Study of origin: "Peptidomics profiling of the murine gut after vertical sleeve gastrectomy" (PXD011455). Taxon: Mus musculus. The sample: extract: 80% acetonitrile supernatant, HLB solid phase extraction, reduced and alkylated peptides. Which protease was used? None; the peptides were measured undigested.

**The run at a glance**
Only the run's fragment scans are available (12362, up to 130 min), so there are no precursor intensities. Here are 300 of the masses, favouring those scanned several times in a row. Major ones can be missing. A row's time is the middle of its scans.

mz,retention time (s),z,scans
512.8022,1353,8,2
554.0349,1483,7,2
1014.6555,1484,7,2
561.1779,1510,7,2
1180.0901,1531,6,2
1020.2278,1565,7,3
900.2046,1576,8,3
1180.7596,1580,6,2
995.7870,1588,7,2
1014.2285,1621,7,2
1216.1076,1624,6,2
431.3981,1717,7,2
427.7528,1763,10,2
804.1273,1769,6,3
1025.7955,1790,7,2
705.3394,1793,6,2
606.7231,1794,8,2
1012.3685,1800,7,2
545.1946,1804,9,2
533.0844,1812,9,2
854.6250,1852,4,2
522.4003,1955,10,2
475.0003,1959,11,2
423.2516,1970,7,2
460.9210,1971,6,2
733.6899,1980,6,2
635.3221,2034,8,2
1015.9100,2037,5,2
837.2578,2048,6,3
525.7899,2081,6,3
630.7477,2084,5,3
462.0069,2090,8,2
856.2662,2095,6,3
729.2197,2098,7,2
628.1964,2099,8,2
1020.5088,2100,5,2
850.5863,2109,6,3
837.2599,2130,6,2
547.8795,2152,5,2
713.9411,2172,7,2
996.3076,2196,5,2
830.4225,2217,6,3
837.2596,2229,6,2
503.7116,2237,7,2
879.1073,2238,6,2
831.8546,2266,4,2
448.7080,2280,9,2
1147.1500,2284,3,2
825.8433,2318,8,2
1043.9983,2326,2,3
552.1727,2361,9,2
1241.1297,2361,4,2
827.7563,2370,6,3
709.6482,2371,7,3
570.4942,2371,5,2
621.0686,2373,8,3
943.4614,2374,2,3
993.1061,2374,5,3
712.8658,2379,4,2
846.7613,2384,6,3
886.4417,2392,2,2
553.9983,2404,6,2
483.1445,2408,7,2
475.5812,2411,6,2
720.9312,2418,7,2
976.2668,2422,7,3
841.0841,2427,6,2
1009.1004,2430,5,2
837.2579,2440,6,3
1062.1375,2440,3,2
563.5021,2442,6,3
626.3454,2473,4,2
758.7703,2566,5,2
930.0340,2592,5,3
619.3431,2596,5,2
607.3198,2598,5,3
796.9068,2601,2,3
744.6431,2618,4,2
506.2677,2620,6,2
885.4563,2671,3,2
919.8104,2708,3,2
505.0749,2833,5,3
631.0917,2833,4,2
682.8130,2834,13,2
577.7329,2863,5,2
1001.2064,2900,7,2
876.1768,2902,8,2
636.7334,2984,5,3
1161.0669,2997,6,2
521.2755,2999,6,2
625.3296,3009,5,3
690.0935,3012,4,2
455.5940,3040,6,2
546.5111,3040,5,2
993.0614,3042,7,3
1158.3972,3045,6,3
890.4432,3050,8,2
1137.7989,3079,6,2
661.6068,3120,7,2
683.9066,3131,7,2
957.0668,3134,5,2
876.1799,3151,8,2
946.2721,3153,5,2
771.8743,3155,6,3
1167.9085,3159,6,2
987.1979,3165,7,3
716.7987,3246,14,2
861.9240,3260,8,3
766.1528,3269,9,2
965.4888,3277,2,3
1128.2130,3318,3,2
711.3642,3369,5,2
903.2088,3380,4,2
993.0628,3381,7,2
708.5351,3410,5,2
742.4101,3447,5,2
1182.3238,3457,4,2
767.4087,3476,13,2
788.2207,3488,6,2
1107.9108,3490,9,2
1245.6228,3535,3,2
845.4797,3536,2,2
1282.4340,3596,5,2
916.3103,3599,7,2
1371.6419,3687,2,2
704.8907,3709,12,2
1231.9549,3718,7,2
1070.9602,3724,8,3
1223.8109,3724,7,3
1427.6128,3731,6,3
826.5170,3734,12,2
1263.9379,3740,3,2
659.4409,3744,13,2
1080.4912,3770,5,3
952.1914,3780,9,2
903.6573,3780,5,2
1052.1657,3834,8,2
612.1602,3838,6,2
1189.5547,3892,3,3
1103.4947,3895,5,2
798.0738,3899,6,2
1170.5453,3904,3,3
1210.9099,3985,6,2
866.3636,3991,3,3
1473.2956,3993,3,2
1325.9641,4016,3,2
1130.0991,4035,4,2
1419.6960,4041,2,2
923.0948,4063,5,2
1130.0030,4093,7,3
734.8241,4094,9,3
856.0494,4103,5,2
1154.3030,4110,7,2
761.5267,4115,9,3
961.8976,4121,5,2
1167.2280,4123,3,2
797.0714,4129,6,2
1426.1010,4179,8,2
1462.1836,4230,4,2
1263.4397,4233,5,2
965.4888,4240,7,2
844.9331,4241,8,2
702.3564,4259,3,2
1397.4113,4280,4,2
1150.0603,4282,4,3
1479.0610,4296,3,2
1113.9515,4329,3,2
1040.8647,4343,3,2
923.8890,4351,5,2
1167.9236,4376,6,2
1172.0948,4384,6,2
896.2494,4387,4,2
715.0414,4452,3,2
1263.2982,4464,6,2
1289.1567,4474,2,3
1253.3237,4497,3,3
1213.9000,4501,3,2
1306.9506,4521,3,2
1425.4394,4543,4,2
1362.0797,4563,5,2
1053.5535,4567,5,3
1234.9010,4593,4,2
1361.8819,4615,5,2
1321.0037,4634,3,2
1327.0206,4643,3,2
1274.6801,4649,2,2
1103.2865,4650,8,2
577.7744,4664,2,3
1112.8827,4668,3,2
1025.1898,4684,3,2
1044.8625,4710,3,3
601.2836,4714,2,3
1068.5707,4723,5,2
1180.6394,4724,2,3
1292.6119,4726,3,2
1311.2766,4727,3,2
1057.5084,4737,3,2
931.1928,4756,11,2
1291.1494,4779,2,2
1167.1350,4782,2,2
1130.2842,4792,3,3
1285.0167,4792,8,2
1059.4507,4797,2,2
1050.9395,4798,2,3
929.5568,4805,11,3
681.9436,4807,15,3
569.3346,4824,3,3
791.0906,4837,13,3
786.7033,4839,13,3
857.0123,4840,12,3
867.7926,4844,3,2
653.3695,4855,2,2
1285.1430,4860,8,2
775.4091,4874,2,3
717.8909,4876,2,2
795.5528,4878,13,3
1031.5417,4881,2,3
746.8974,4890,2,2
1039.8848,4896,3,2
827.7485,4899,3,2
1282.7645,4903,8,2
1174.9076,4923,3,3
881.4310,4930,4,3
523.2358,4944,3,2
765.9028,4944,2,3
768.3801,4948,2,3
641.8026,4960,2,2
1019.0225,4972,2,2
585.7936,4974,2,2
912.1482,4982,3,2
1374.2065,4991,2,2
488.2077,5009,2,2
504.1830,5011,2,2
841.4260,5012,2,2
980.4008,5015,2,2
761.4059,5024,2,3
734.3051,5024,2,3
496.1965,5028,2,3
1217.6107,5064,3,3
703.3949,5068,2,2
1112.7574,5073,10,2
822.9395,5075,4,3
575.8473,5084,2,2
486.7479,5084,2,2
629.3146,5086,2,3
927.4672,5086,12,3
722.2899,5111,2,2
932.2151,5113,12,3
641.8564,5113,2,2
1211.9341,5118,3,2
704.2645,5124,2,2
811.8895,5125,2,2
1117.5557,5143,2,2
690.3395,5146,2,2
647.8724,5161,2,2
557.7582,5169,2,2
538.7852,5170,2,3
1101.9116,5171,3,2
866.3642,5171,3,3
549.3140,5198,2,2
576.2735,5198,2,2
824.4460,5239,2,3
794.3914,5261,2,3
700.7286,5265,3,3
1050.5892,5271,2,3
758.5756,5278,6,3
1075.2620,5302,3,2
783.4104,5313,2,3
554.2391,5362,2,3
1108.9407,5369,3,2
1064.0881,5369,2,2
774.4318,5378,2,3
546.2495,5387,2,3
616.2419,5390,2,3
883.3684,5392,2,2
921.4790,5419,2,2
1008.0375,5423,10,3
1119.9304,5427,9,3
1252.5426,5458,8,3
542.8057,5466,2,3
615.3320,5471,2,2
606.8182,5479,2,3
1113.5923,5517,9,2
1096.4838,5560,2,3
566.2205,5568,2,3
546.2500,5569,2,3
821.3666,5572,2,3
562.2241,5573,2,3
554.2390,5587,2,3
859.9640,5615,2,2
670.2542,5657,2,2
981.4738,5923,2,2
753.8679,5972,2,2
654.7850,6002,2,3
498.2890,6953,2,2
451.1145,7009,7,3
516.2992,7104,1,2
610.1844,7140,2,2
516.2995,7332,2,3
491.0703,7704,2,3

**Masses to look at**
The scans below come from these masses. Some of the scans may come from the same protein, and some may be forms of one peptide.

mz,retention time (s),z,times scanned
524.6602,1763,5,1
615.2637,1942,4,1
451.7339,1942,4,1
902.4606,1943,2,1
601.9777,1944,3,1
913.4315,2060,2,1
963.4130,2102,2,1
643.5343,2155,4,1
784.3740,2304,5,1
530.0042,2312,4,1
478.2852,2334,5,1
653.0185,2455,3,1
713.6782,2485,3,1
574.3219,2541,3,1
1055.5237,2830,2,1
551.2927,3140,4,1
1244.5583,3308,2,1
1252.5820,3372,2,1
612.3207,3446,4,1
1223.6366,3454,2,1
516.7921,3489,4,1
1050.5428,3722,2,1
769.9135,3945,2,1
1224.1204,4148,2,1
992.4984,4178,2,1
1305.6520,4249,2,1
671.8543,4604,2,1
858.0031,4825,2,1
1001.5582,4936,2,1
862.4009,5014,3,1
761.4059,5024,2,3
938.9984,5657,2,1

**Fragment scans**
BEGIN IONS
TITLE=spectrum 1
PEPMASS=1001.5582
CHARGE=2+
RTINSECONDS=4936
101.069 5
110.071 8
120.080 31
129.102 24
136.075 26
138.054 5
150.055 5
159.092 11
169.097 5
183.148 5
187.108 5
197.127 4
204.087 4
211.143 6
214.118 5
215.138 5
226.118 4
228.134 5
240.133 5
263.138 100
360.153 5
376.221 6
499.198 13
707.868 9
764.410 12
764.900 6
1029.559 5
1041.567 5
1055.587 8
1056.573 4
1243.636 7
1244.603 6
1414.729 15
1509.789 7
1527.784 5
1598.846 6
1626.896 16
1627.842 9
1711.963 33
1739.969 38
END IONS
Annotated peaks: 120.080: immonium F, 183.148: internal IP-CO, 211.143: internal IP, 214.118: b2, 263.138: y2, 360.153: internal PFD, 376.221: y3, 707.868: b13^2+, 764.410: b14^2+, 1055.587: b10, 1414.729: b13, 1711.963: a16, 1739.969: b16
Rank 1: VNGLDVTSLRPFDLVIPF
Est. probability: 0.90

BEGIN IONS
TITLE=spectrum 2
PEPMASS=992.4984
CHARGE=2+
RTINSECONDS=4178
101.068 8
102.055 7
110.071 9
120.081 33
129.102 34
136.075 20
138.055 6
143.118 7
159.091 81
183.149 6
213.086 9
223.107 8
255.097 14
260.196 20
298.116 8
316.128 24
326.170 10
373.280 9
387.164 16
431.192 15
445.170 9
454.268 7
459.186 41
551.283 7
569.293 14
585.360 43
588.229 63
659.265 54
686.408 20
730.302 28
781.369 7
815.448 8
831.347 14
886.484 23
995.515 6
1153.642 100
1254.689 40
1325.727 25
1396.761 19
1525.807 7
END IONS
Annotated peaks: 102.055: immonium E, 159.091: immonium W, 213.086: internal PD, 255.097: b2-H2O, 260.196: y2, 298.116: internal EW-H2O, 316.128: internal EW, 326.170: internal PDI, 373.280: y3, 387.164: internal WEA, 431.192: a3, 445.170: internal EWE, 454.268: internal PDIK, 459.186: b3, 569.293: internal PAVAET, 585.360: y5, 588.229: b4, 659.265: b5, 686.408: y6, 730.302: b6, 815.448: y7, 831.347: b7, 886.484: y8, 1153.642: y11, 1254.689: y12, 1325.727: y13, 1396.761: y14, 1525.807: y15
Rank 1: [Acetyl]-TEWEAATPAVAETPDIKL
Est. probability: 0.99

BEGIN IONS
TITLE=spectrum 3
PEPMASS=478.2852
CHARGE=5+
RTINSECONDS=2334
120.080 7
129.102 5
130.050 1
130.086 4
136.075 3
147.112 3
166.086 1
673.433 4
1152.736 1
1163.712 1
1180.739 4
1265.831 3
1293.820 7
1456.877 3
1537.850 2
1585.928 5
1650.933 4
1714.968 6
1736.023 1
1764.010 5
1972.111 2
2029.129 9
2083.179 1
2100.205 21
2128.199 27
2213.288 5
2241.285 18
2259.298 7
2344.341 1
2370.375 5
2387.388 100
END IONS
Annotated peaks: 129.102: y1-H2O, 130.086: y1-NH3, 136.075: immonium Y, 147.112: y1, 673.433: y6, 1152.736: a11, 1163.712: b11-NH3, 1180.739: b11, 1265.831: a12, 1293.820: b12, 1456.877: b13, 1585.928: b14, 1714.968: b15, 1972.111: b17, 2029.129: b18, 2100.205: a19, 2128.199: b19, 2213.288: y20-H2O, 2241.285: b20, 2387.388: prec
Rank 1: RRGGVKRISGLIYEETRGVLK
Est. probability: 0.90

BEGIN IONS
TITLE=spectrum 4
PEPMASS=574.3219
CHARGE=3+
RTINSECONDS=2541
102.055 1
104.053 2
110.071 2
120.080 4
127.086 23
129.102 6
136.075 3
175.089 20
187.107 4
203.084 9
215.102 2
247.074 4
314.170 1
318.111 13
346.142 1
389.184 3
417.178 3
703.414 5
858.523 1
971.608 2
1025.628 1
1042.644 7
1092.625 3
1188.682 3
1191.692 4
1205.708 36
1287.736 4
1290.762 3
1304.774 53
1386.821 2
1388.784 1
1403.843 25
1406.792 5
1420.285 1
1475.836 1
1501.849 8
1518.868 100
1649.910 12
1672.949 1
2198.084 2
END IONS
Annotated peaks: 104.053: immonium M, 136.075: immonium Y, 175.089: a2, 187.107: internal DV-CO, 203.084: b2, 215.102: internal DV, 247.074: internal MD, 314.170: internal DVV, 318.111: b3, 346.142: internal MDV, 389.184: a4, 417.178: b4, 858.523: y7, 971.608: y8, 1042.644: y9, 1188.682: y10-NH3, 1205.708: y10, 1304.774: y11, 1386.821: y12-NH3, 1403.843: y12, 1501.849: y13-NH3, 1518.868: y13, 1649.910: y14
Rank 1: AMDVVYALKRQGRTL
Est. probability: 0.99

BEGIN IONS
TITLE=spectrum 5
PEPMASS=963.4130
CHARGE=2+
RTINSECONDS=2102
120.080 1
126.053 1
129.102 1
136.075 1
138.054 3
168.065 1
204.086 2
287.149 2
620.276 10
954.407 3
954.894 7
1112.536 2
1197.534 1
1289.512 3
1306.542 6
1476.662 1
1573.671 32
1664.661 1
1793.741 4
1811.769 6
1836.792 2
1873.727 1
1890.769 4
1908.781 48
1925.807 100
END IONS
Annotated peaks: 120.080: immonium F, 136.075: immonium Y, 287.149: b2-NH3, 620.276: b6, 954.407: prec-H2O^2+, 954.894: prec-NH3^2+, 1197.534: b12, 1289.512: y13-NH3, 1306.542: y13, 1573.671: b16, 1793.741: b18, 1925.807: prec
Rank 1: FRGGSDGYGSGRGFGDGYN
Est. probability: 0.60

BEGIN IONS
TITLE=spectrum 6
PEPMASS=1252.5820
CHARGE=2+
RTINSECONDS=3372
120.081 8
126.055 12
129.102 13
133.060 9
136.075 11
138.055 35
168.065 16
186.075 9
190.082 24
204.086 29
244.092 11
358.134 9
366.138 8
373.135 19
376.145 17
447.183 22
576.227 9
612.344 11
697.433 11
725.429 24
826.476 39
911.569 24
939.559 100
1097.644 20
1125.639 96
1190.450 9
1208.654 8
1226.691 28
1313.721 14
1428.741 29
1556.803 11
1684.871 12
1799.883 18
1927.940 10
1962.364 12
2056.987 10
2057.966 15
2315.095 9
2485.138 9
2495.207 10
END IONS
Annotated peaks: 133.060: y1, 190.082: y2, 244.092: internal DQ, 358.134: y4-H2O, 373.135: internal QDE, 376.145: y4, 447.183: y5, 576.227: y6, 612.344: b5, 697.433: a6, 725.429: b6, 826.476: b7, 911.569: a8, 939.559: b8, 1097.644: a9, 1125.639: b9, 1226.691: b10, 1313.721: b11, 1428.741: b12, 1556.803: b13, 1684.871: b14, 1799.883: b15, 2057.966: b17, 2315.095: b20
Rank 1: LLRDNLTLWTSDQQDEEAGEGN
Est. probability: 0.99

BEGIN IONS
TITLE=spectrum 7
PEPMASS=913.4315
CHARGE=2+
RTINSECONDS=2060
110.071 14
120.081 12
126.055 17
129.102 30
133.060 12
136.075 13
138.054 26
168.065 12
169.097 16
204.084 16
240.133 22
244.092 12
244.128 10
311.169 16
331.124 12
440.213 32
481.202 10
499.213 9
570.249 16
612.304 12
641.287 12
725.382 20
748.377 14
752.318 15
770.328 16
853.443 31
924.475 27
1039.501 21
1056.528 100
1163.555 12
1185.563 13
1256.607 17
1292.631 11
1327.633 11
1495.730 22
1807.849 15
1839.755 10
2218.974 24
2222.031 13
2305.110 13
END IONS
Annotated peaks: 133.060: y1, 169.097: internal PA, 240.133: internal PAA, 244.092: b3, 311.169: internal PAAA, 331.124: b4, 440.213: internal PAAAE, 481.202: b6-H2O, 499.213: b6, 570.249: b7, 641.287: b8, 748.377: y15^2+, 752.318: b9-H2O, 770.328: b9, 1039.501: y10-NH3, 1056.528: y10, 1185.563: y11, 1256.607: y12, 1327.633: y13, 1495.730: y15
Rank 1: GDASPAAAEPGAKEELQAN
Est. probability: 0.90

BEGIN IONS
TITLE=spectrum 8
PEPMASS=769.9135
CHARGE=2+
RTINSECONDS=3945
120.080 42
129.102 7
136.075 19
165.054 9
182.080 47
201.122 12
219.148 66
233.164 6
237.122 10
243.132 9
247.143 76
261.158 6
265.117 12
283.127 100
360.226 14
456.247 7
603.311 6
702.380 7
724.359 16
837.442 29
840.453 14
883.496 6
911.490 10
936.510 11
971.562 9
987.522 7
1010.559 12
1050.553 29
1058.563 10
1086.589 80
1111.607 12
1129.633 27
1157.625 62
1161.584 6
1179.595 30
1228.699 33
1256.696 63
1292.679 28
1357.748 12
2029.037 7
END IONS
Annotated peaks: 120.080: immonium F, 136.075: immonium Y, 182.080: y1, 201.122: internal VT, 219.148: a2, 233.164: internal FL-CO, 243.132: internal LE, 247.143: b2, 261.158: internal FL, 265.117: y2-H2O, 283.127: y2, 360.226: b3, 603.311: b5, 702.380: b6, 724.359: y6, 837.442: y7, 936.510: y8, 971.562: b8, 1050.553: y9, 1086.589: b9, 1129.633: a10, 1157.625: b10, 1161.584: y10-H2O, 1179.595: y10, 1228.699: a11, 1256.696: b11, 1292.679: y11, 1357.748: b12
Rank 1: VFLENVIRDAVTY
Est. probability: 0.99

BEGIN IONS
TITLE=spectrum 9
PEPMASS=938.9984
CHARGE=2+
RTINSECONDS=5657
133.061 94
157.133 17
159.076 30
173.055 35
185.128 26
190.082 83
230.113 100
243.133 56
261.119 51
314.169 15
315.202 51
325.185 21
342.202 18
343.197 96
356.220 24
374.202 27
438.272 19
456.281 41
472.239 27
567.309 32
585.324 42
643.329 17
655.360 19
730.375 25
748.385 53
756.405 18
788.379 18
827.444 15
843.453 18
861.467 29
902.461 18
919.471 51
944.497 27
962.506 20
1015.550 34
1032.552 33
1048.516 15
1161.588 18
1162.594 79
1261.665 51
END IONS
Annotated peaks: 133.061: y1, 157.133: internal AI-CO, 159.076: b2, 173.055: y2-NH3, 185.128: internal AI, 190.082: y2, 230.113: b3, 243.133: internal LE, 261.119: y3, 314.169: internal ELA, 315.202: a4, 325.185: b4-H2O, 342.202: internal EVL, 343.197: b4, 356.220: internal ILE, 374.202: y4, 438.272: b5-H2O, 456.281: b5, 567.309: b6-H2O, 585.324: b6, 730.375: b7-H2O, 748.385: b7, 843.453: b8-H2O, 861.467: b8, 1015.550: b10-H2O, 1162.594: b11, 1261.665: b12
Rank 1: SAAILEYLTAEVLELAGN
Est. probability: 0.99

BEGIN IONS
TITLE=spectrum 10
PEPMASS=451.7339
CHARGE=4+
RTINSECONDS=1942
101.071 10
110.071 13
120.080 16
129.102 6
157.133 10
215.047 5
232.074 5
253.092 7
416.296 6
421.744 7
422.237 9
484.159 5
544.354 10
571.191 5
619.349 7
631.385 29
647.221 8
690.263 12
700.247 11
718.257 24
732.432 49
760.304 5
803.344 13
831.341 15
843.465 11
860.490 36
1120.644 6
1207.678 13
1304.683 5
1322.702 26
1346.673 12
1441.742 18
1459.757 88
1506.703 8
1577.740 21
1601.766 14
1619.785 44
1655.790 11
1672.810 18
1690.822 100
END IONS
Annotated peaks: 101.071: immonium Q, 110.071: immonium H, 120.080: immonium F, 157.133: a2, 232.074: internal AC[Carbamidomethyl], 253.092: internal HD, 416.296: y3, 421.744: y7-H2O^2+, 422.237: y7-NH3^2+, 484.159: internal AC[Carbamidomethyl]HD, 544.354: y4, 631.385: y5, 732.432: y6, 803.344: a7, 831.341: b7, 843.465: y7-NH3, 860.490: y7, 1120.644: y9, 1207.678: y10, 1304.683: y11-H2O, 1322.702: y11, 1441.742: y12-H2O, 1459.757: y12, 1601.766: y13-H2O, 1619.785: y13, 1655.790: b14-NH3, 1672.810: b14, 1690.822: y14
Rank 1: IAC[Carbamidomethyl]HDSFIQTSQKRI
Est. probability: 0.99

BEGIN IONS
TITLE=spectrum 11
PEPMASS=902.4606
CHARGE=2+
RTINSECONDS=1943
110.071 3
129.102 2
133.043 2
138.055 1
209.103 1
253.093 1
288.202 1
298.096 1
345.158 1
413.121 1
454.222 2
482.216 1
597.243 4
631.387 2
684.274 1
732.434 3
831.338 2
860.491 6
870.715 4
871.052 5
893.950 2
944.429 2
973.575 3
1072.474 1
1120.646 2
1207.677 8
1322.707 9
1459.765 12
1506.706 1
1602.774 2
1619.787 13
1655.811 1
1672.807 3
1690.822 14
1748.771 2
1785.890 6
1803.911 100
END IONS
The same neutral mass as scan 10, at another charge and at about the same time. The peaks in common include that scan's y6, y7, y9, y10, y11, y12, y13 and y14.
Annotated peaks: 110.071: immonium H, 133.043: immonium C(cam), 253.093: internal HD, 288.202: y2, 298.096: internal C[Carbamidomethyl]H, 345.158: b3, 413.121: internal C[Carbamidomethyl]HD, 454.222: a4, 482.216: b4, 597.243: b5, 631.387: y5, 684.274: b6, 732.434: y6, 831.338: b7, 860.491: y7, 893.950: prec-NH3^2+, 944.429: b8, 973.575: y8, 1072.474: b9, 1120.646: y9, 1207.677: y10, 1322.707: y11, 1459.765: y12, 1602.774: y13-NH3, 1619.787: y13, 1672.807: b14, 1690.822: y14, 1803.911: prec
Rank 1: IAC[Carbamidomethyl]HDSFIQTSQKRI
Est. probability: 0.99

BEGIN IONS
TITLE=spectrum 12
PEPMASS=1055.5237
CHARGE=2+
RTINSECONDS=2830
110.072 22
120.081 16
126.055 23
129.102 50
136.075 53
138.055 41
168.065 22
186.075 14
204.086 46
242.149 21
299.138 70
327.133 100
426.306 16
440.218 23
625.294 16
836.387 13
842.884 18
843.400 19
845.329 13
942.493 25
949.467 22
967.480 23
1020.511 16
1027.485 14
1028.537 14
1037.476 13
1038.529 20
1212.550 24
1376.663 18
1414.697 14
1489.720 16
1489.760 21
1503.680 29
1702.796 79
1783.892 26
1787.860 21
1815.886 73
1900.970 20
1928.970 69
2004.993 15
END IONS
Annotated peaks: 136.075: immonium Y, 242.149: internal IQ, 299.138: a2, 327.133: b2, 426.306: internal KALL, 440.218: b3, 843.400: b14-NH3^2+, 1212.550: b10, 1414.697: y12, 1503.680: b12, 1702.796: b14, 1783.892: y15, 1815.886: b15, 1900.970: a16, 1928.970: b16
Rank 1: YYIQQDTKGDYQKALLY
Est. probability: 0.99

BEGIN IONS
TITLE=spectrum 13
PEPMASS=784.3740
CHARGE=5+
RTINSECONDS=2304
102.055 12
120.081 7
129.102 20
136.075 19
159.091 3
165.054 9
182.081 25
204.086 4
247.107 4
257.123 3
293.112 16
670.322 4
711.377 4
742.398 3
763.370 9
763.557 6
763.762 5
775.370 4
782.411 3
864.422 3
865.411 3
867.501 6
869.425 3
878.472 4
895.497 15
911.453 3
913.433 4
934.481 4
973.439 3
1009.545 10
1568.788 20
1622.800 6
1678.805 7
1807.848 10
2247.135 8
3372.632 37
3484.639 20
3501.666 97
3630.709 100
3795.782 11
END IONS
Annotated peaks: no assignments
Rank 1: unidentified

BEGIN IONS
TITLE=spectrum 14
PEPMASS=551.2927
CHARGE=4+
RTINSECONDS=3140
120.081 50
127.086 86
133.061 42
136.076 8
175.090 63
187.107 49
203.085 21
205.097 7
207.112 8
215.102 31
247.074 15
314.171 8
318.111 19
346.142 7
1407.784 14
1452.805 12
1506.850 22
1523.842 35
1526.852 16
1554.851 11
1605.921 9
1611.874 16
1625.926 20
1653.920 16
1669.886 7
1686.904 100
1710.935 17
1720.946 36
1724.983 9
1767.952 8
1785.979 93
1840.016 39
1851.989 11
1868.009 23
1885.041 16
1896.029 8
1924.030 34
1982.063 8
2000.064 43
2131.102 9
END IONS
Against scan 4, the neutral mass is about 481.20 Da heavier. The peaks in common include scan 4's b2 and b3. Shifted by that mass: scan 4's y8 to 1452.805 (y13 here), y9 to 1523.842 (y14 here), y10 to 1686.904 (y15 here), y11 to 1785.979 (y16 here), y12 to 1885.041 (y17 here).
Annotated peaks: 120.081: immonium F, 133.061: y2, 136.076: immonium Y, 175.090: a2, 187.107: internal DV-CO, 203.085: b2, 205.097: internal GF, 215.102: internal DV, 247.074: internal MD, 314.171: internal DVV, 318.111: b3, 346.142: internal MDV, 1452.805: y13, 1523.842: y14, 1669.886: y15-NH3, 1686.904: y15, 1767.952: y16-H2O, 1785.979: y16, 1868.009: y17-NH3, 1885.041: y17, 1982.063: y18-H2O, 2000.064: y18, 2131.102: y19
Rank 1: AMDVVYALKRQGRTLYGFGG
Est. probability: 0.90

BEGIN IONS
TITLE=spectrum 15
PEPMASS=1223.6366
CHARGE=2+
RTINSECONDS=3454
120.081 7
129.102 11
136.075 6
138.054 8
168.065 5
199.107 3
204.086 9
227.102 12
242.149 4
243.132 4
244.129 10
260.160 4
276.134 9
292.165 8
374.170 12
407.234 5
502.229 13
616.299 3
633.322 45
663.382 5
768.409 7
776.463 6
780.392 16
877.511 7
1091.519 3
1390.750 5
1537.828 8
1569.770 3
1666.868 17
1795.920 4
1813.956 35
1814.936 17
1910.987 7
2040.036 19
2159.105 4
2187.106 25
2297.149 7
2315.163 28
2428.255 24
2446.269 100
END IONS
Annotated peaks: 120.081: immonium F, 136.075: immonium Y, 199.107: internal PE-CO, 227.102: internal PE, 242.149: y2-H2O, 243.132: y2-NH3, 244.129: b3, 260.160: y2, 276.134: internal FQ, 292.165: internal YK, 374.170: internal EFP, 502.229: internal PEFQ, 616.299: y5-NH3, 633.322: y5, 663.382: b6, 776.463: b7, 780.392: y6, 877.511: b8, 1390.750: b13, 1537.828: b14, 1569.770: y13, 1666.868: b15, 1795.920: b16-H2O, 1813.956: b16, 1910.987: b17, 2040.036: b18, 2159.105: a19, 2187.106: b19, 2297.149: b20-H2O, 2315.163: b20, 2446.269: prec
Rank 1: SGVYKKLTGKDVNFEFPEFQL
Est. probability: 0.99

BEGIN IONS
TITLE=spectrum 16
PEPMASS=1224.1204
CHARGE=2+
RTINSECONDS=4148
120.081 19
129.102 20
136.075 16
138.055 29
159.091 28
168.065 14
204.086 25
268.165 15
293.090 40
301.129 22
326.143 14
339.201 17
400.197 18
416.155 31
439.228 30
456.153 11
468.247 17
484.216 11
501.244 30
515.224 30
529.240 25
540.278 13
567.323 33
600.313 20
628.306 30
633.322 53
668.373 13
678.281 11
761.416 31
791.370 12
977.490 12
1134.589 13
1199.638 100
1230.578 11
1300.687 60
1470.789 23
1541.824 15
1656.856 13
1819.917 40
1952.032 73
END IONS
Annotated peaks: 120.081: immonium F, 136.075: immonium Y, 159.091: immonium W, 268.165: internal PVA, 301.129: internal GGW, 326.143: internal PNN, 339.201: internal PVAA, 400.197: internal GGWV, 416.155: internal DGGW, 439.228: internal PNNL, 468.247: internal PVAAE, 501.244: a5, 529.240: b5, 567.323: internal PNNLK, 600.313: a6, 628.306: b6, 633.322: y6, 761.416: y7, 791.370: b7, 1199.638: y11, 1230.578: b12-H2O, 1300.687: y12, 1470.789: y14, 1541.824: y15, 1656.856: y16, 1819.917: y17
Rank 1: LDGGWVYDAGLTPNNLKPVAAEF
Est. probability: 0.90

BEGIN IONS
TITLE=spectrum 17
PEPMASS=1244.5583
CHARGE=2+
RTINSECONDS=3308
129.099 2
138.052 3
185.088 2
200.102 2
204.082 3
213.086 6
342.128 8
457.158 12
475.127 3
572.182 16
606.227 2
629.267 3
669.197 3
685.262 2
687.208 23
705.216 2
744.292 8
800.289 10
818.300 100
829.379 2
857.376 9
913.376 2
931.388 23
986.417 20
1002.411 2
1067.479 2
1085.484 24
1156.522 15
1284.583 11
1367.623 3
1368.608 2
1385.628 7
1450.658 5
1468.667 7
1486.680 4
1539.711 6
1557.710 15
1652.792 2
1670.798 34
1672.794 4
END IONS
Annotated peaks: 200.102: b2, 213.086: internal PD, 342.128: internal PDE, 457.158: internal PDED, 475.127: internal DEDD, 572.182: internal PDEDD, 606.227: y5, 629.267: b5, 687.208: internal PDEDDD, 744.292: b6, 800.289: y7-H2O, 818.300: y7, 829.379: a7, 857.376: b7, 913.376: y8-H2O, 931.388: y8, 986.417: b8, 1002.411: y9, 1067.479: b9-H2O, 1085.484: b9, 1156.522: b10, 1284.583: b11, 1367.623: b12-H2O, 1368.608: b12-NH3, 1385.628: b12, 1468.667: b13-H2O, 1486.680: b13, 1539.711: b14-H2O, 1557.710: b14, 1652.792: b15-H2O, 1670.798: b15
Rank 1: AQYEHDLEVAQTTALPDEDDDL
Est. probability: 0.99

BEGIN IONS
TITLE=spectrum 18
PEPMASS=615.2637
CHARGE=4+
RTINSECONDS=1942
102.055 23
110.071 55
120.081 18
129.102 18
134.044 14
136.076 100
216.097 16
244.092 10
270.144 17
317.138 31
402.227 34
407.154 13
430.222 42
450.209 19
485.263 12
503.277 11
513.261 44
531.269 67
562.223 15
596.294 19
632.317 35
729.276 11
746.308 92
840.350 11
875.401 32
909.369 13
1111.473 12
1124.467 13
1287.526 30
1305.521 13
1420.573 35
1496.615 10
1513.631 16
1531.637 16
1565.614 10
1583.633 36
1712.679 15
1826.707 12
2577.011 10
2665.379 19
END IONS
Annotated peaks: 102.055: immonium E, 110.071: immonium H, 134.044: y1, 136.076: immonium Y, 216.097: internal TN, 244.092: internal NE, 317.138: b2, 402.227: a3, 407.154: y3-H2O, 430.222: b3, 450.209: internal PSHQ, 503.277: a4, 513.261: b4-H2O, 531.269: b4, 562.223: y4, 632.317: b5, 729.276: y6-NH3, 746.308: y6, 875.401: b7, 909.369: y7, 1111.473: y9, 1287.526: y11-H2O, 1420.573: y12, 1565.614: y13-H2O, 1583.633: y13, 1712.679: y14, 1826.707: y15
Rank 1: RC[Carbamidomethyl]LTTNEYDGHTTYPSHQYD
Est. probability: 0.99

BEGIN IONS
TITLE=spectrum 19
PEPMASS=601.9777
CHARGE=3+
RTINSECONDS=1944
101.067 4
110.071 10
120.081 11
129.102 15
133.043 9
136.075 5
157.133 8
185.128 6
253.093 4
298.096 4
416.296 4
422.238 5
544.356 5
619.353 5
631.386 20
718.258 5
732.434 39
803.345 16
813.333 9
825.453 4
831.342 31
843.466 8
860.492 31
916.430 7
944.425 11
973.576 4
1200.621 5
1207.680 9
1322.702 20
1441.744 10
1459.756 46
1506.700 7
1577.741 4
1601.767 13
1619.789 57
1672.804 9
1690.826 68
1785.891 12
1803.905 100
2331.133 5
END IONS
The same neutral mass as scan 11, in a different charge state and at about the same time. The peaks in common include that scan's y6, y7, y8, y10, y11, y12, y13 and y14.
Annotated peaks: 110.071: immonium H, 120.081: immonium F, 133.043: immonium C(cam), 157.133: a2, 185.128: b2, 253.093: internal HD, 298.096: internal C[Carbamidomethyl]H, 416.296: y3, 422.238: y7-NH3^2+, 544.356: y4, 631.386: y5, 732.434: y6, 803.345: a7, 813.333: b7-H2O, 831.342: b7, 843.466: y7-NH3, 860.492: y7, 916.430: a8, 944.425: b8, 973.576: y8, 1207.680: y10, 1322.702: y11, 1441.744: y12-H2O, 1459.756: y12, 1601.767: y13-H2O, 1619.789: y13, 1672.804: b14, 1690.826: y14, 1803.905: prec
Rank 1: IAC[Carbamidomethyl]HDSFIQTSQKRI
Est. probability: 0.99

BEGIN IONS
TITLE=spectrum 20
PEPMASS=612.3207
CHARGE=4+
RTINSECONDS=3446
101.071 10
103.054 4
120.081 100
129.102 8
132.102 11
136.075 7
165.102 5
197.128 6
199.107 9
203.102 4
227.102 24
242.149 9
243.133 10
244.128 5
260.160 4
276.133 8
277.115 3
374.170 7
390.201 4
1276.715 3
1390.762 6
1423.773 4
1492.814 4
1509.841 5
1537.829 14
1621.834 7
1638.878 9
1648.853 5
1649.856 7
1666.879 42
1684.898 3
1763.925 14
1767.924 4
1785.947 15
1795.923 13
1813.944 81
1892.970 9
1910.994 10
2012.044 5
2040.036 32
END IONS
The same neutral mass as scan 15, in a different charge state and at about the same time. The peaks in common include that scan's b3, b13, b14, b15, b16, b17, b18 and y2.
Annotated peaks: 101.071: immonium Q, 120.081: immonium F, 132.102: y1, 136.075: immonium Y, 199.107: internal PE-CO, 227.102: internal PE, 242.149: y2-H2O, 243.133: y2-NH3, 244.128: b3, 260.160: y2, 276.133: internal FQ, 277.115: internal FE, 374.170: internal EFP, 390.201: y3-NH3, 1276.715: b12, 1390.762: b13, 1509.841: a14, 1537.829: b14, 1638.878: a15, 1648.853: b15-H2O, 1649.856: b15-NH3, 1666.879: b15, 1785.947: a16, 1795.923: b16-H2O, 1813.944: b16, 1892.970: b17-H2O, 1910.994: b17, 2012.044: a18, 2040.036: b18
Rank 1: SGVYKKLTGKDVNFEFPEFQL
Est. probability: 0.99

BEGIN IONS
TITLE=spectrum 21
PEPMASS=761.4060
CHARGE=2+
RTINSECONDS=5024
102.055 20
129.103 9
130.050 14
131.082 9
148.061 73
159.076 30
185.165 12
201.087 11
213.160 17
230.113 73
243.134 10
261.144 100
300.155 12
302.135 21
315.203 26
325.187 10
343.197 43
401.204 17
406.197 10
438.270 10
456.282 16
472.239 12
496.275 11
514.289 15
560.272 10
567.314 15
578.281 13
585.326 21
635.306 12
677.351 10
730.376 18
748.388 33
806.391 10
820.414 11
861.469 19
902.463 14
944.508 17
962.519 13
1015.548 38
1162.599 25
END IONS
Relative to scan 9, this peptide measures about 355.18 Da lighter. Recurring here: scan 9's b2, b3, b4, b5, b6, b7, b8 and b11.
Annotated peaks: 102.055: immonium E, 130.050: y1-H2O, 131.082: a2, 148.061: y1, 159.076: b2, 185.165: internal VL-CO, 201.087: internal AE, 213.160: internal VL, 230.113: b3, 243.134: y2-H2O, 261.144: y2, 300.155: internal AEV, 302.135: internal TAE, 315.203: a4, 325.187: b4-H2O, 343.197: b4, 401.204: internal TAEV, 406.197: internal LEY, 438.270: b5-H2O, 456.282: b5, 567.314: b6-H2O, 585.326: b6, 730.376: b7-H2O, 748.388: b7, 861.469: b8, 944.508: b9-H2O, 962.519: b9, 1015.548: b10-H2O, 1162.599: b11
Rank 1: SAAILEYLTAEVLE
Est. probability: 0.99

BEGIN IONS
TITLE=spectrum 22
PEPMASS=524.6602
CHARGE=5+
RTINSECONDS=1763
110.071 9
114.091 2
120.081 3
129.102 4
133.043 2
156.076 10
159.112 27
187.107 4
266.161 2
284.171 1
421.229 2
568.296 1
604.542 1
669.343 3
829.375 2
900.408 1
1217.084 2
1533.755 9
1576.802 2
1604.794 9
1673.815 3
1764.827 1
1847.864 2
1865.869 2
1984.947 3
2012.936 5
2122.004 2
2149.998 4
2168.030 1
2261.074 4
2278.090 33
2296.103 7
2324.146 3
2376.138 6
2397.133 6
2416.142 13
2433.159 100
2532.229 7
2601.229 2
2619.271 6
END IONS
Annotated peaks: 110.071: immonium H, 120.081: immonium F, 133.043: immonium C(cam), 156.076: y1, 159.112: a2, 187.107: b2, 266.161: y2-H2O, 284.171: y2, 421.229: y3, 568.296: y4, 669.343: y5, 829.375: y6, 900.408: y7, 1217.084: y20^2+, 2376.138: y19, 2416.142: y20-NH3, 2433.159: y20, 2532.229: y21, 2619.271: prec
Rank 1: SVGNMRKC[Carbamidomethyl]STSRLLEAC[Carbamidomethyl]TFHKH
Est. probability: 0.90

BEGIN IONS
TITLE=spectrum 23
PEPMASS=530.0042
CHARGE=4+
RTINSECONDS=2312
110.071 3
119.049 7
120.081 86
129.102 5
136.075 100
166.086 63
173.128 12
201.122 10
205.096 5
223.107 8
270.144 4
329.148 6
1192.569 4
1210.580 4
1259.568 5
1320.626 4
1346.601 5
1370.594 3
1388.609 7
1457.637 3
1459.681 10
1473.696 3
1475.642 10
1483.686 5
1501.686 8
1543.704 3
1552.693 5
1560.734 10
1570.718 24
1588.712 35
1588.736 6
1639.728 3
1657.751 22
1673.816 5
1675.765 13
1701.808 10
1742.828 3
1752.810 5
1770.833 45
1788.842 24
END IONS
Annotated peaks: 110.071: immonium H, 120.081: immonium F, 136.075: immonium Y, 166.086: y1, 173.128: a2, 201.122: b2, 270.144: b3-H2O, 329.148: y2, 1459.681: b12, 1560.734: a13, 1570.718: b13-H2O, 1588.736: b13, 1673.816: a14, 1701.808: b14, 1770.833: b15-H2O, 1788.842: b15
Rank 1: LSSYQTNKERHDELSYF
Est. probability: 0.90

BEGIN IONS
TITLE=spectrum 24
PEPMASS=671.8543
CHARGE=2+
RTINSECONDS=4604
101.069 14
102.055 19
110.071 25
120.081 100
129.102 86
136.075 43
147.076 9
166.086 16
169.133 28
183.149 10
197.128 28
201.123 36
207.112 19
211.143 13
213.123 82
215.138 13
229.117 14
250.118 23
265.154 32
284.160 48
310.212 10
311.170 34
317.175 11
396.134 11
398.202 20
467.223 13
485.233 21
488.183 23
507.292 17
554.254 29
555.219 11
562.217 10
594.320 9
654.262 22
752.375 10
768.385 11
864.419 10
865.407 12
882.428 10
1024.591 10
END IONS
Annotated peaks: 120.081: immonium F, 166.086: y1, 169.133: internal PV-CO, 197.128: internal PV, 213.123: b2, 265.154: y2, 284.160: b3, 311.170: internal PVN, 398.202: b4, 467.223: b5-H2O, 485.233: b5, 507.292: internal PVNPV, 554.254: b6-H2O, 768.385: b8, 864.419: b9-H2O, 865.407: b9-NH3, 882.428: b9
Rank 1: [Acetyl]-AVANSSPVNPVVF
Est. probability: 0.99

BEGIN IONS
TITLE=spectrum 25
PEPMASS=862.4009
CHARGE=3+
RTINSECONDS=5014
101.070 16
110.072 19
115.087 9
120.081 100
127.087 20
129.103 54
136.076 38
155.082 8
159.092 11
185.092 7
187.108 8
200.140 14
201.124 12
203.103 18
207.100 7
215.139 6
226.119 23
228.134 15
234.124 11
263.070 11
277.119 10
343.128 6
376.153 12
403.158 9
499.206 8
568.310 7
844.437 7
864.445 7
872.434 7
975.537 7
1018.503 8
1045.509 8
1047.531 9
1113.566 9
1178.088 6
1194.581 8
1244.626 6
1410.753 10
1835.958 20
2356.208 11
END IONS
Annotated peaks: no assignments
Rank 1: no confident match

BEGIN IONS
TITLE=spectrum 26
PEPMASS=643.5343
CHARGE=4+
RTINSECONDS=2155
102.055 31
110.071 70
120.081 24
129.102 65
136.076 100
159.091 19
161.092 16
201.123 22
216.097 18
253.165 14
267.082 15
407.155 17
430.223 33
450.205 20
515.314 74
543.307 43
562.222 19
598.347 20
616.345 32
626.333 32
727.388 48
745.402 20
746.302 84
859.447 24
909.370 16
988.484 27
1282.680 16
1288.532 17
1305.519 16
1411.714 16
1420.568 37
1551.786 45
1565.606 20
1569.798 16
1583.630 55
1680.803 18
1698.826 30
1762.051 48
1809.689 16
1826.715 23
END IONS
Against scan 18, the neutral mass is about 113.08 Da heavier. Recurring here: scan 18's y4, y6, y7, y12, y13 and y15. Shifted by that mass: scan 18's b2 to 430.223 (b3 here), b3 to 543.307 (b4 here), b5 to 745.402 (b6 here), b7 to 988.484 (b8 here).
Annotated peaks: 102.055: immonium E, 110.071: immonium H, 136.076: immonium Y, 216.097: internal TN, 253.165: b2-NH3, 407.155: y3-H2O, 430.223: b3, 450.205: internal PSHQ, 515.314: a4, 543.307: b4, 562.222: y4, 727.388: b6-H2O, 745.402: b6, 746.302: y6, 859.447: b7, 909.370: y7, 988.484: b8, 1420.568: y12, 1565.606: y13-H2O, 1583.630: y13, 1809.689: y15-NH3, 1826.715: y15
Rank 1: LRC[Carbamidomethyl]LTTNEYDGHTTYPSHQYD
Est. probability: 0.90

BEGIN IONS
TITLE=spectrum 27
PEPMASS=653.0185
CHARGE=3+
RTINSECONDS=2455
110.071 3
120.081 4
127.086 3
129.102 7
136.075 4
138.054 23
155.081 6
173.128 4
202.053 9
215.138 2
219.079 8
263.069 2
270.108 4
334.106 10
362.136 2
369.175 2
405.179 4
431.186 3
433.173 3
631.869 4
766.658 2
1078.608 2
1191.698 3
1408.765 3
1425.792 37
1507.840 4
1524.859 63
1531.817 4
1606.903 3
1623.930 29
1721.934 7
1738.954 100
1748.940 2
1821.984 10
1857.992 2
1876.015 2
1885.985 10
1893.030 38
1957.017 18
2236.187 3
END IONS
Annotated peaks: 136.075: immonium Y, 155.081: b2-CH4SO, 215.138: internal TL, 219.079: b2, 263.069: internal M[Oxidation]D, 270.108: b3-CH4SO, 334.106: b3, 362.136: internal M[Oxidation]DV, 369.175: b4-CH4SO, 405.179: a4, 433.173: b4, 631.869: y11^2+, 1078.608: y9, 1191.698: y10, 1408.765: y12-NH3, 1425.792: y12, 1507.840: y13-NH3, 1524.859: y13, 1606.903: y14-NH3, 1623.930: y14, 1721.934: y15-NH3, 1738.954: y15, 1821.984: y16-CH4SO, 1885.985: y16, 1957.017: prec
Rank 1: AM[Oxidation]DVVYALKRQGRTLYG
Est. probability: 0.99

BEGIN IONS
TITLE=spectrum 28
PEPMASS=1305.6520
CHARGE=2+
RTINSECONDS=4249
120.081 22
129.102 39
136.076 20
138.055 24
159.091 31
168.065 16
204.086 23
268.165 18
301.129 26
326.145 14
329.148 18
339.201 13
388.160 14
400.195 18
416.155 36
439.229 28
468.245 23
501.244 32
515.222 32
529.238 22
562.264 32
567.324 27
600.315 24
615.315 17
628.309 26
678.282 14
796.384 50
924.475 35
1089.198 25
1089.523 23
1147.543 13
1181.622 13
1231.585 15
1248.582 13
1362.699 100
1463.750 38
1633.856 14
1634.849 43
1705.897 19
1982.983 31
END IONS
Compared with scan 16, the neutral mass is about 163.06 Da heavier. The peaks in common include scan 16's b5 and b6. Shifted by that mass: scan 16's y6 to 796.384 (y7 here), y7 to 924.475 (y8 here), y11 to 1362.699 (y12 here), y12 to 1463.750 (y13 here), y14 to 1633.856 (y15 here).
Annotated peaks: 120.081: immonium F, 136.076: immonium Y, 159.091: immonium W, 268.165: internal PVA, 301.129: internal GGW, 326.145: internal PNN, 329.148: y2, 339.201: internal PVAA, 400.195: internal GGWV, 416.155: internal DGGW, 439.229: internal PNNL, 468.245: internal PVAAE, 501.244: a5, 529.238: b5, 567.324: internal PNNLK, 600.315: a6, 615.315: internal PVAAEF, 628.309: b6, 796.384: y7, 924.475: y8, 1147.543: b11, 1248.582: b12, 1362.699: y12, 1463.750: y13, 1633.856: y15, 1982.983: y18
Rank 1: LDGGWVYDAGLTPNNLKPVAAEFY
Est. probability: 0.90

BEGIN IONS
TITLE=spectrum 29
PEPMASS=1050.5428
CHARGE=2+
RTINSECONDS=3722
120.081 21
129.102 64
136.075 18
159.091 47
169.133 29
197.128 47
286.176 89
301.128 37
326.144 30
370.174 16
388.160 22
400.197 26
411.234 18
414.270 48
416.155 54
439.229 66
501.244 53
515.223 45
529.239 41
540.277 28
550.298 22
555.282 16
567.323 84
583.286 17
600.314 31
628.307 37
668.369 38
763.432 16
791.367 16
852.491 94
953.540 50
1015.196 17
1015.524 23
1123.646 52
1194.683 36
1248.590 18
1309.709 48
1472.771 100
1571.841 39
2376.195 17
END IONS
Relative to scan 16, the neutral mass is about 347.16 Da lighter. Shared peaks include scan 16's b5, b6 and b7. Moved by the same mass: scan 16's y6 to 286.176 (y3 here), y7 to 414.270 (y4 here), y11 to 852.491 (y8 here), y12 to 953.540 (y9 here), y14 to 1123.646 (y11 here).
Annotated peaks: 136.075: immonium Y, 159.091: immonium W, 169.133: internal PV-CO, 197.128: internal PV, 286.176: y3, 301.128: internal GGW, 326.144: internal PNN, 400.197: internal GGWV, 414.270: y4, 416.155: internal DGGW, 439.229: internal PNNL, 501.244: a5, 529.239: b5, 567.323: internal PNNLK, 600.314: a6, 628.307: b6, 791.367: b7, 852.491: y8, 953.540: y9, 1123.646: y11, 1194.683: y12, 1248.590: b12, 1309.709: y13, 1472.771: y14, 1571.841: y15
Rank 1: LDGGWVYDAGLTPNNLKPVA
Est. probability: 0.90

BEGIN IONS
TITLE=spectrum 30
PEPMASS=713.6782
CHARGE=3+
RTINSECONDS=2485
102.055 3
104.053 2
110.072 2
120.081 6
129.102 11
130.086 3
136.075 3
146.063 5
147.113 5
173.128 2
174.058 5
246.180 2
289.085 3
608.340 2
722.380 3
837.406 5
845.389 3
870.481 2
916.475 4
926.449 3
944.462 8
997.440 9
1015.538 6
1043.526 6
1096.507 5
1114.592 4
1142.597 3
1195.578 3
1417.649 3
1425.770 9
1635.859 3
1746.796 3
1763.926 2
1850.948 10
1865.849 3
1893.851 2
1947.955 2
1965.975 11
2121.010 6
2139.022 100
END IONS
Annotated peaks: 104.053: immonium M, 120.081: immonium F, 129.102: y1-H2O, 130.086: y1-NH3, 146.063: a1, 147.113: y1, 174.058: b1, 246.180: y2, 289.085: b2, 608.340: y6, 722.380: y7, 837.406: y8, 845.389: b7, 926.449: b8-H2O, 944.462: b8, 997.440: y9, 1015.538: a9, 1043.526: b9, 1096.507: y10, 1142.597: b10, 1195.578: y11, 1417.649: b12, 1635.859: y15, 1746.796: b16, 1763.926: y16, 1850.948: y17, 1865.849: a17, 1893.851: b17, 1947.955: y18-H2O, 1965.975: y18, 2139.022: prec
Rank 1: [Acetyl]-MDSQGRKVVVC[Carbamidomethyl]DNGTGFVK
Est. probability: 0.90

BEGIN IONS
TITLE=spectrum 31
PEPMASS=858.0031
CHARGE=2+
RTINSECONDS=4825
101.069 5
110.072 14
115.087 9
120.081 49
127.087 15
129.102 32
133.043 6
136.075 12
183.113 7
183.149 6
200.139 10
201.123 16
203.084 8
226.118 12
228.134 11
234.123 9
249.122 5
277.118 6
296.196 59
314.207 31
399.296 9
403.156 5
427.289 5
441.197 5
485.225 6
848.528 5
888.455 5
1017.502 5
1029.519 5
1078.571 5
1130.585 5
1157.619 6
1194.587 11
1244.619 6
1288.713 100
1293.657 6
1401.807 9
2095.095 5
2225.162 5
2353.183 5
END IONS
Annotated peaks: 120.081: immonium F, 183.113: b2-H2O, 201.123: b2, 296.196: b3-H2O, 314.207: b3, 399.296: a4, 427.289: b4, 441.197: internal PLDD, 848.528: y8, 1078.571: y10, 1288.713: y12, 1401.807: y13
Rank 1: ISLLPLDDGLSLAFKI
Est. probability: 0.90

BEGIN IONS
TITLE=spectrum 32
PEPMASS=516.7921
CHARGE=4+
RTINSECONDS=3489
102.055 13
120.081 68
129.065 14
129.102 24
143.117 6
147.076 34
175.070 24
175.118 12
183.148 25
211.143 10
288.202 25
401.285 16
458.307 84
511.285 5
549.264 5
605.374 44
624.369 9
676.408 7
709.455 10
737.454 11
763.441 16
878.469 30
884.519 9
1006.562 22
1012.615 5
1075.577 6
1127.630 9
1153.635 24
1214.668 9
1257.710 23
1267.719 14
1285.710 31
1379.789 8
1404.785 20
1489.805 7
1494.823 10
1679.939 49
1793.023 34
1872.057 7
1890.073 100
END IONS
Annotated peaks: 120.081: immonium F, 147.076: a2, 175.070: b2, 175.118: y1, 183.148: internal PL-CO, 211.143: internal PL, 288.202: y2, 401.285: y3, 458.307: y4, 511.285: internal PLGKD, 605.374: y5, 624.369: internal PLGKDL, 676.408: y6, 763.441: y7, 878.469: y8, 1006.562: y9, 1153.635: y10, 1379.789: y12, 1494.823: y13, 1679.939: y15, 1793.023: y16, 1872.057: y17-H2O, 1890.073: y17
Rank 1: SSPLGKDLLFKDSAFGLLR
Est. probability: 0.99

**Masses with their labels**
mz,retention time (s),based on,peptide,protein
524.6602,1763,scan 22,SVGNMRKC[Carbamidomethyl]STSRLLEAC[Carbamidomethyl]TFHKH,Tf
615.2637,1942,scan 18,RC[Carbamidomethyl]LTTNEYDGHTTYPSHQYD,Blvrb
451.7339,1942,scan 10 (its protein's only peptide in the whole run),IAC[Carbamidomethyl]HDSFIQTSQKRI,S100a11 (rests on one peptide)
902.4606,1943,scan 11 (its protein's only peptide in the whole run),IAC[Carbamidomethyl]HDSFIQTSQKRI,S100a11 (rests on one peptide)
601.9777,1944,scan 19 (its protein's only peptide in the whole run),IAC[Carbamidomethyl]HDSFIQTSQKRI,S100a11 (rests on one peptide)
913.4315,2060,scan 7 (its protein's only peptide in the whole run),GDASPAAAEPGAKEELQAN,Marcks (rests on one peptide)
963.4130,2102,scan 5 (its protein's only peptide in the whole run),FRGGSDGYGSGRGFGDGYN (uncertain),"Hnrnpa2b1, if the peptide is right (rests on one peptide)"
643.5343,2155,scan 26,LRC[Carbamidomethyl]LTTNEYDGHTTYPSHQYD,Blvrb
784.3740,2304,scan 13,unknown,-
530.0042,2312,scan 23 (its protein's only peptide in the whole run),LSSYQTNKERHDELSYF,Cstb (rests on one peptide)
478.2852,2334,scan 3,RRGGVKRISGLIYEETRGVLK,H4c1
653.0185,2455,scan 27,AM[Oxidation]DVVYALKRQGRTLYG,H4c1
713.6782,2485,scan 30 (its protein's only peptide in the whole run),[Acetyl]-MDSQGRKVVVC[Carbamidomethyl]DNGTGFVK,Actr2 (rests on one peptide)
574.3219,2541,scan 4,AMDVVYALKRQGRTL,H4c1
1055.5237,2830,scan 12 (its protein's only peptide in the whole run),YYIQQDTKGDYQKALLY,Anxa2 (rests on one peptide)
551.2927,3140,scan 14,AMDVVYALKRQGRTLYGFGG,H4c1
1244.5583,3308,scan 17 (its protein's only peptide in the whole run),AQYEHDLEVAQTTALPDEDDDL,Ran (rests on one peptide)
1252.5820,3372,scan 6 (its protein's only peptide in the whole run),LLRDNLTLWTSDQQDEEAGEGN,Ywhah (rests on one peptide)
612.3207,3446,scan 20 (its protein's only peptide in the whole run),SGVYKKLTGKDVNFEFPEFQL,Rps7 (rests on one peptide)
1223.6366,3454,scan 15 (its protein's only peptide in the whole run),SGVYKKLTGKDVNFEFPEFQL,Rps7 (rests on one peptide)
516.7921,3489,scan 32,SSPLGKDLLFKDSAFGLLR,Tf
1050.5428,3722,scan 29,LDGGWVYDAGLTPNNLKPVA,Tf
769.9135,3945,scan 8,VFLENVIRDAVTY,H4c1
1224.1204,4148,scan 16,LDGGWVYDAGLTPNNLKPVAAEF,Tf
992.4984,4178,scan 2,[Acetyl]-TEWEAATPAVAETPDIKL,Rps5
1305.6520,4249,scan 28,LDGGWVYDAGLTPNNLKPVAAEFY,Tf
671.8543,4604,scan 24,[Acetyl]-AVANSSPVNPVVF,Ppih
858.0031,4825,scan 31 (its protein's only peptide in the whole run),ISLLPLDDGLSLAFKI,Comtd1 (rests on one peptide)
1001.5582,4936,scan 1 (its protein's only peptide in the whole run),VNGLDVTSLRPFDLVIPF,Flna (rests on one peptide)
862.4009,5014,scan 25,unknown,-
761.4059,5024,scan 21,SAAILEYLTAEVLE,H2az1 (or a close relative)
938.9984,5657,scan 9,SAAILEYLTAEVLELAGN,H2az1 (or a close relative)

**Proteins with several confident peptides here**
- Scans 3, 4, 8, 14 and 27: 5 peptides of Histone H4 (H4c1, P62806). These scans cover residues 40-73 and 84-103 of its 103 residues.
- Scans 9 and 21: 2 peptides of Histone H2A.Z (H2az1, P0C0S6). These scans cover residues 55-72 of its 128 residues. Each could also come from a close relative.
- Scans 16, 22, 28, 29 and 32: 5 peptides of Serotransferrin (Tf, Q921I1). These scans cover residues 81-104, 305-323 and 676-697 of its 697 residues.
- Scans 18 and 26: 2 peptides of Flavin reductase (NADPH) (Blvrb, Q923D2). These scans cover residues 186-206 of its 206 residues.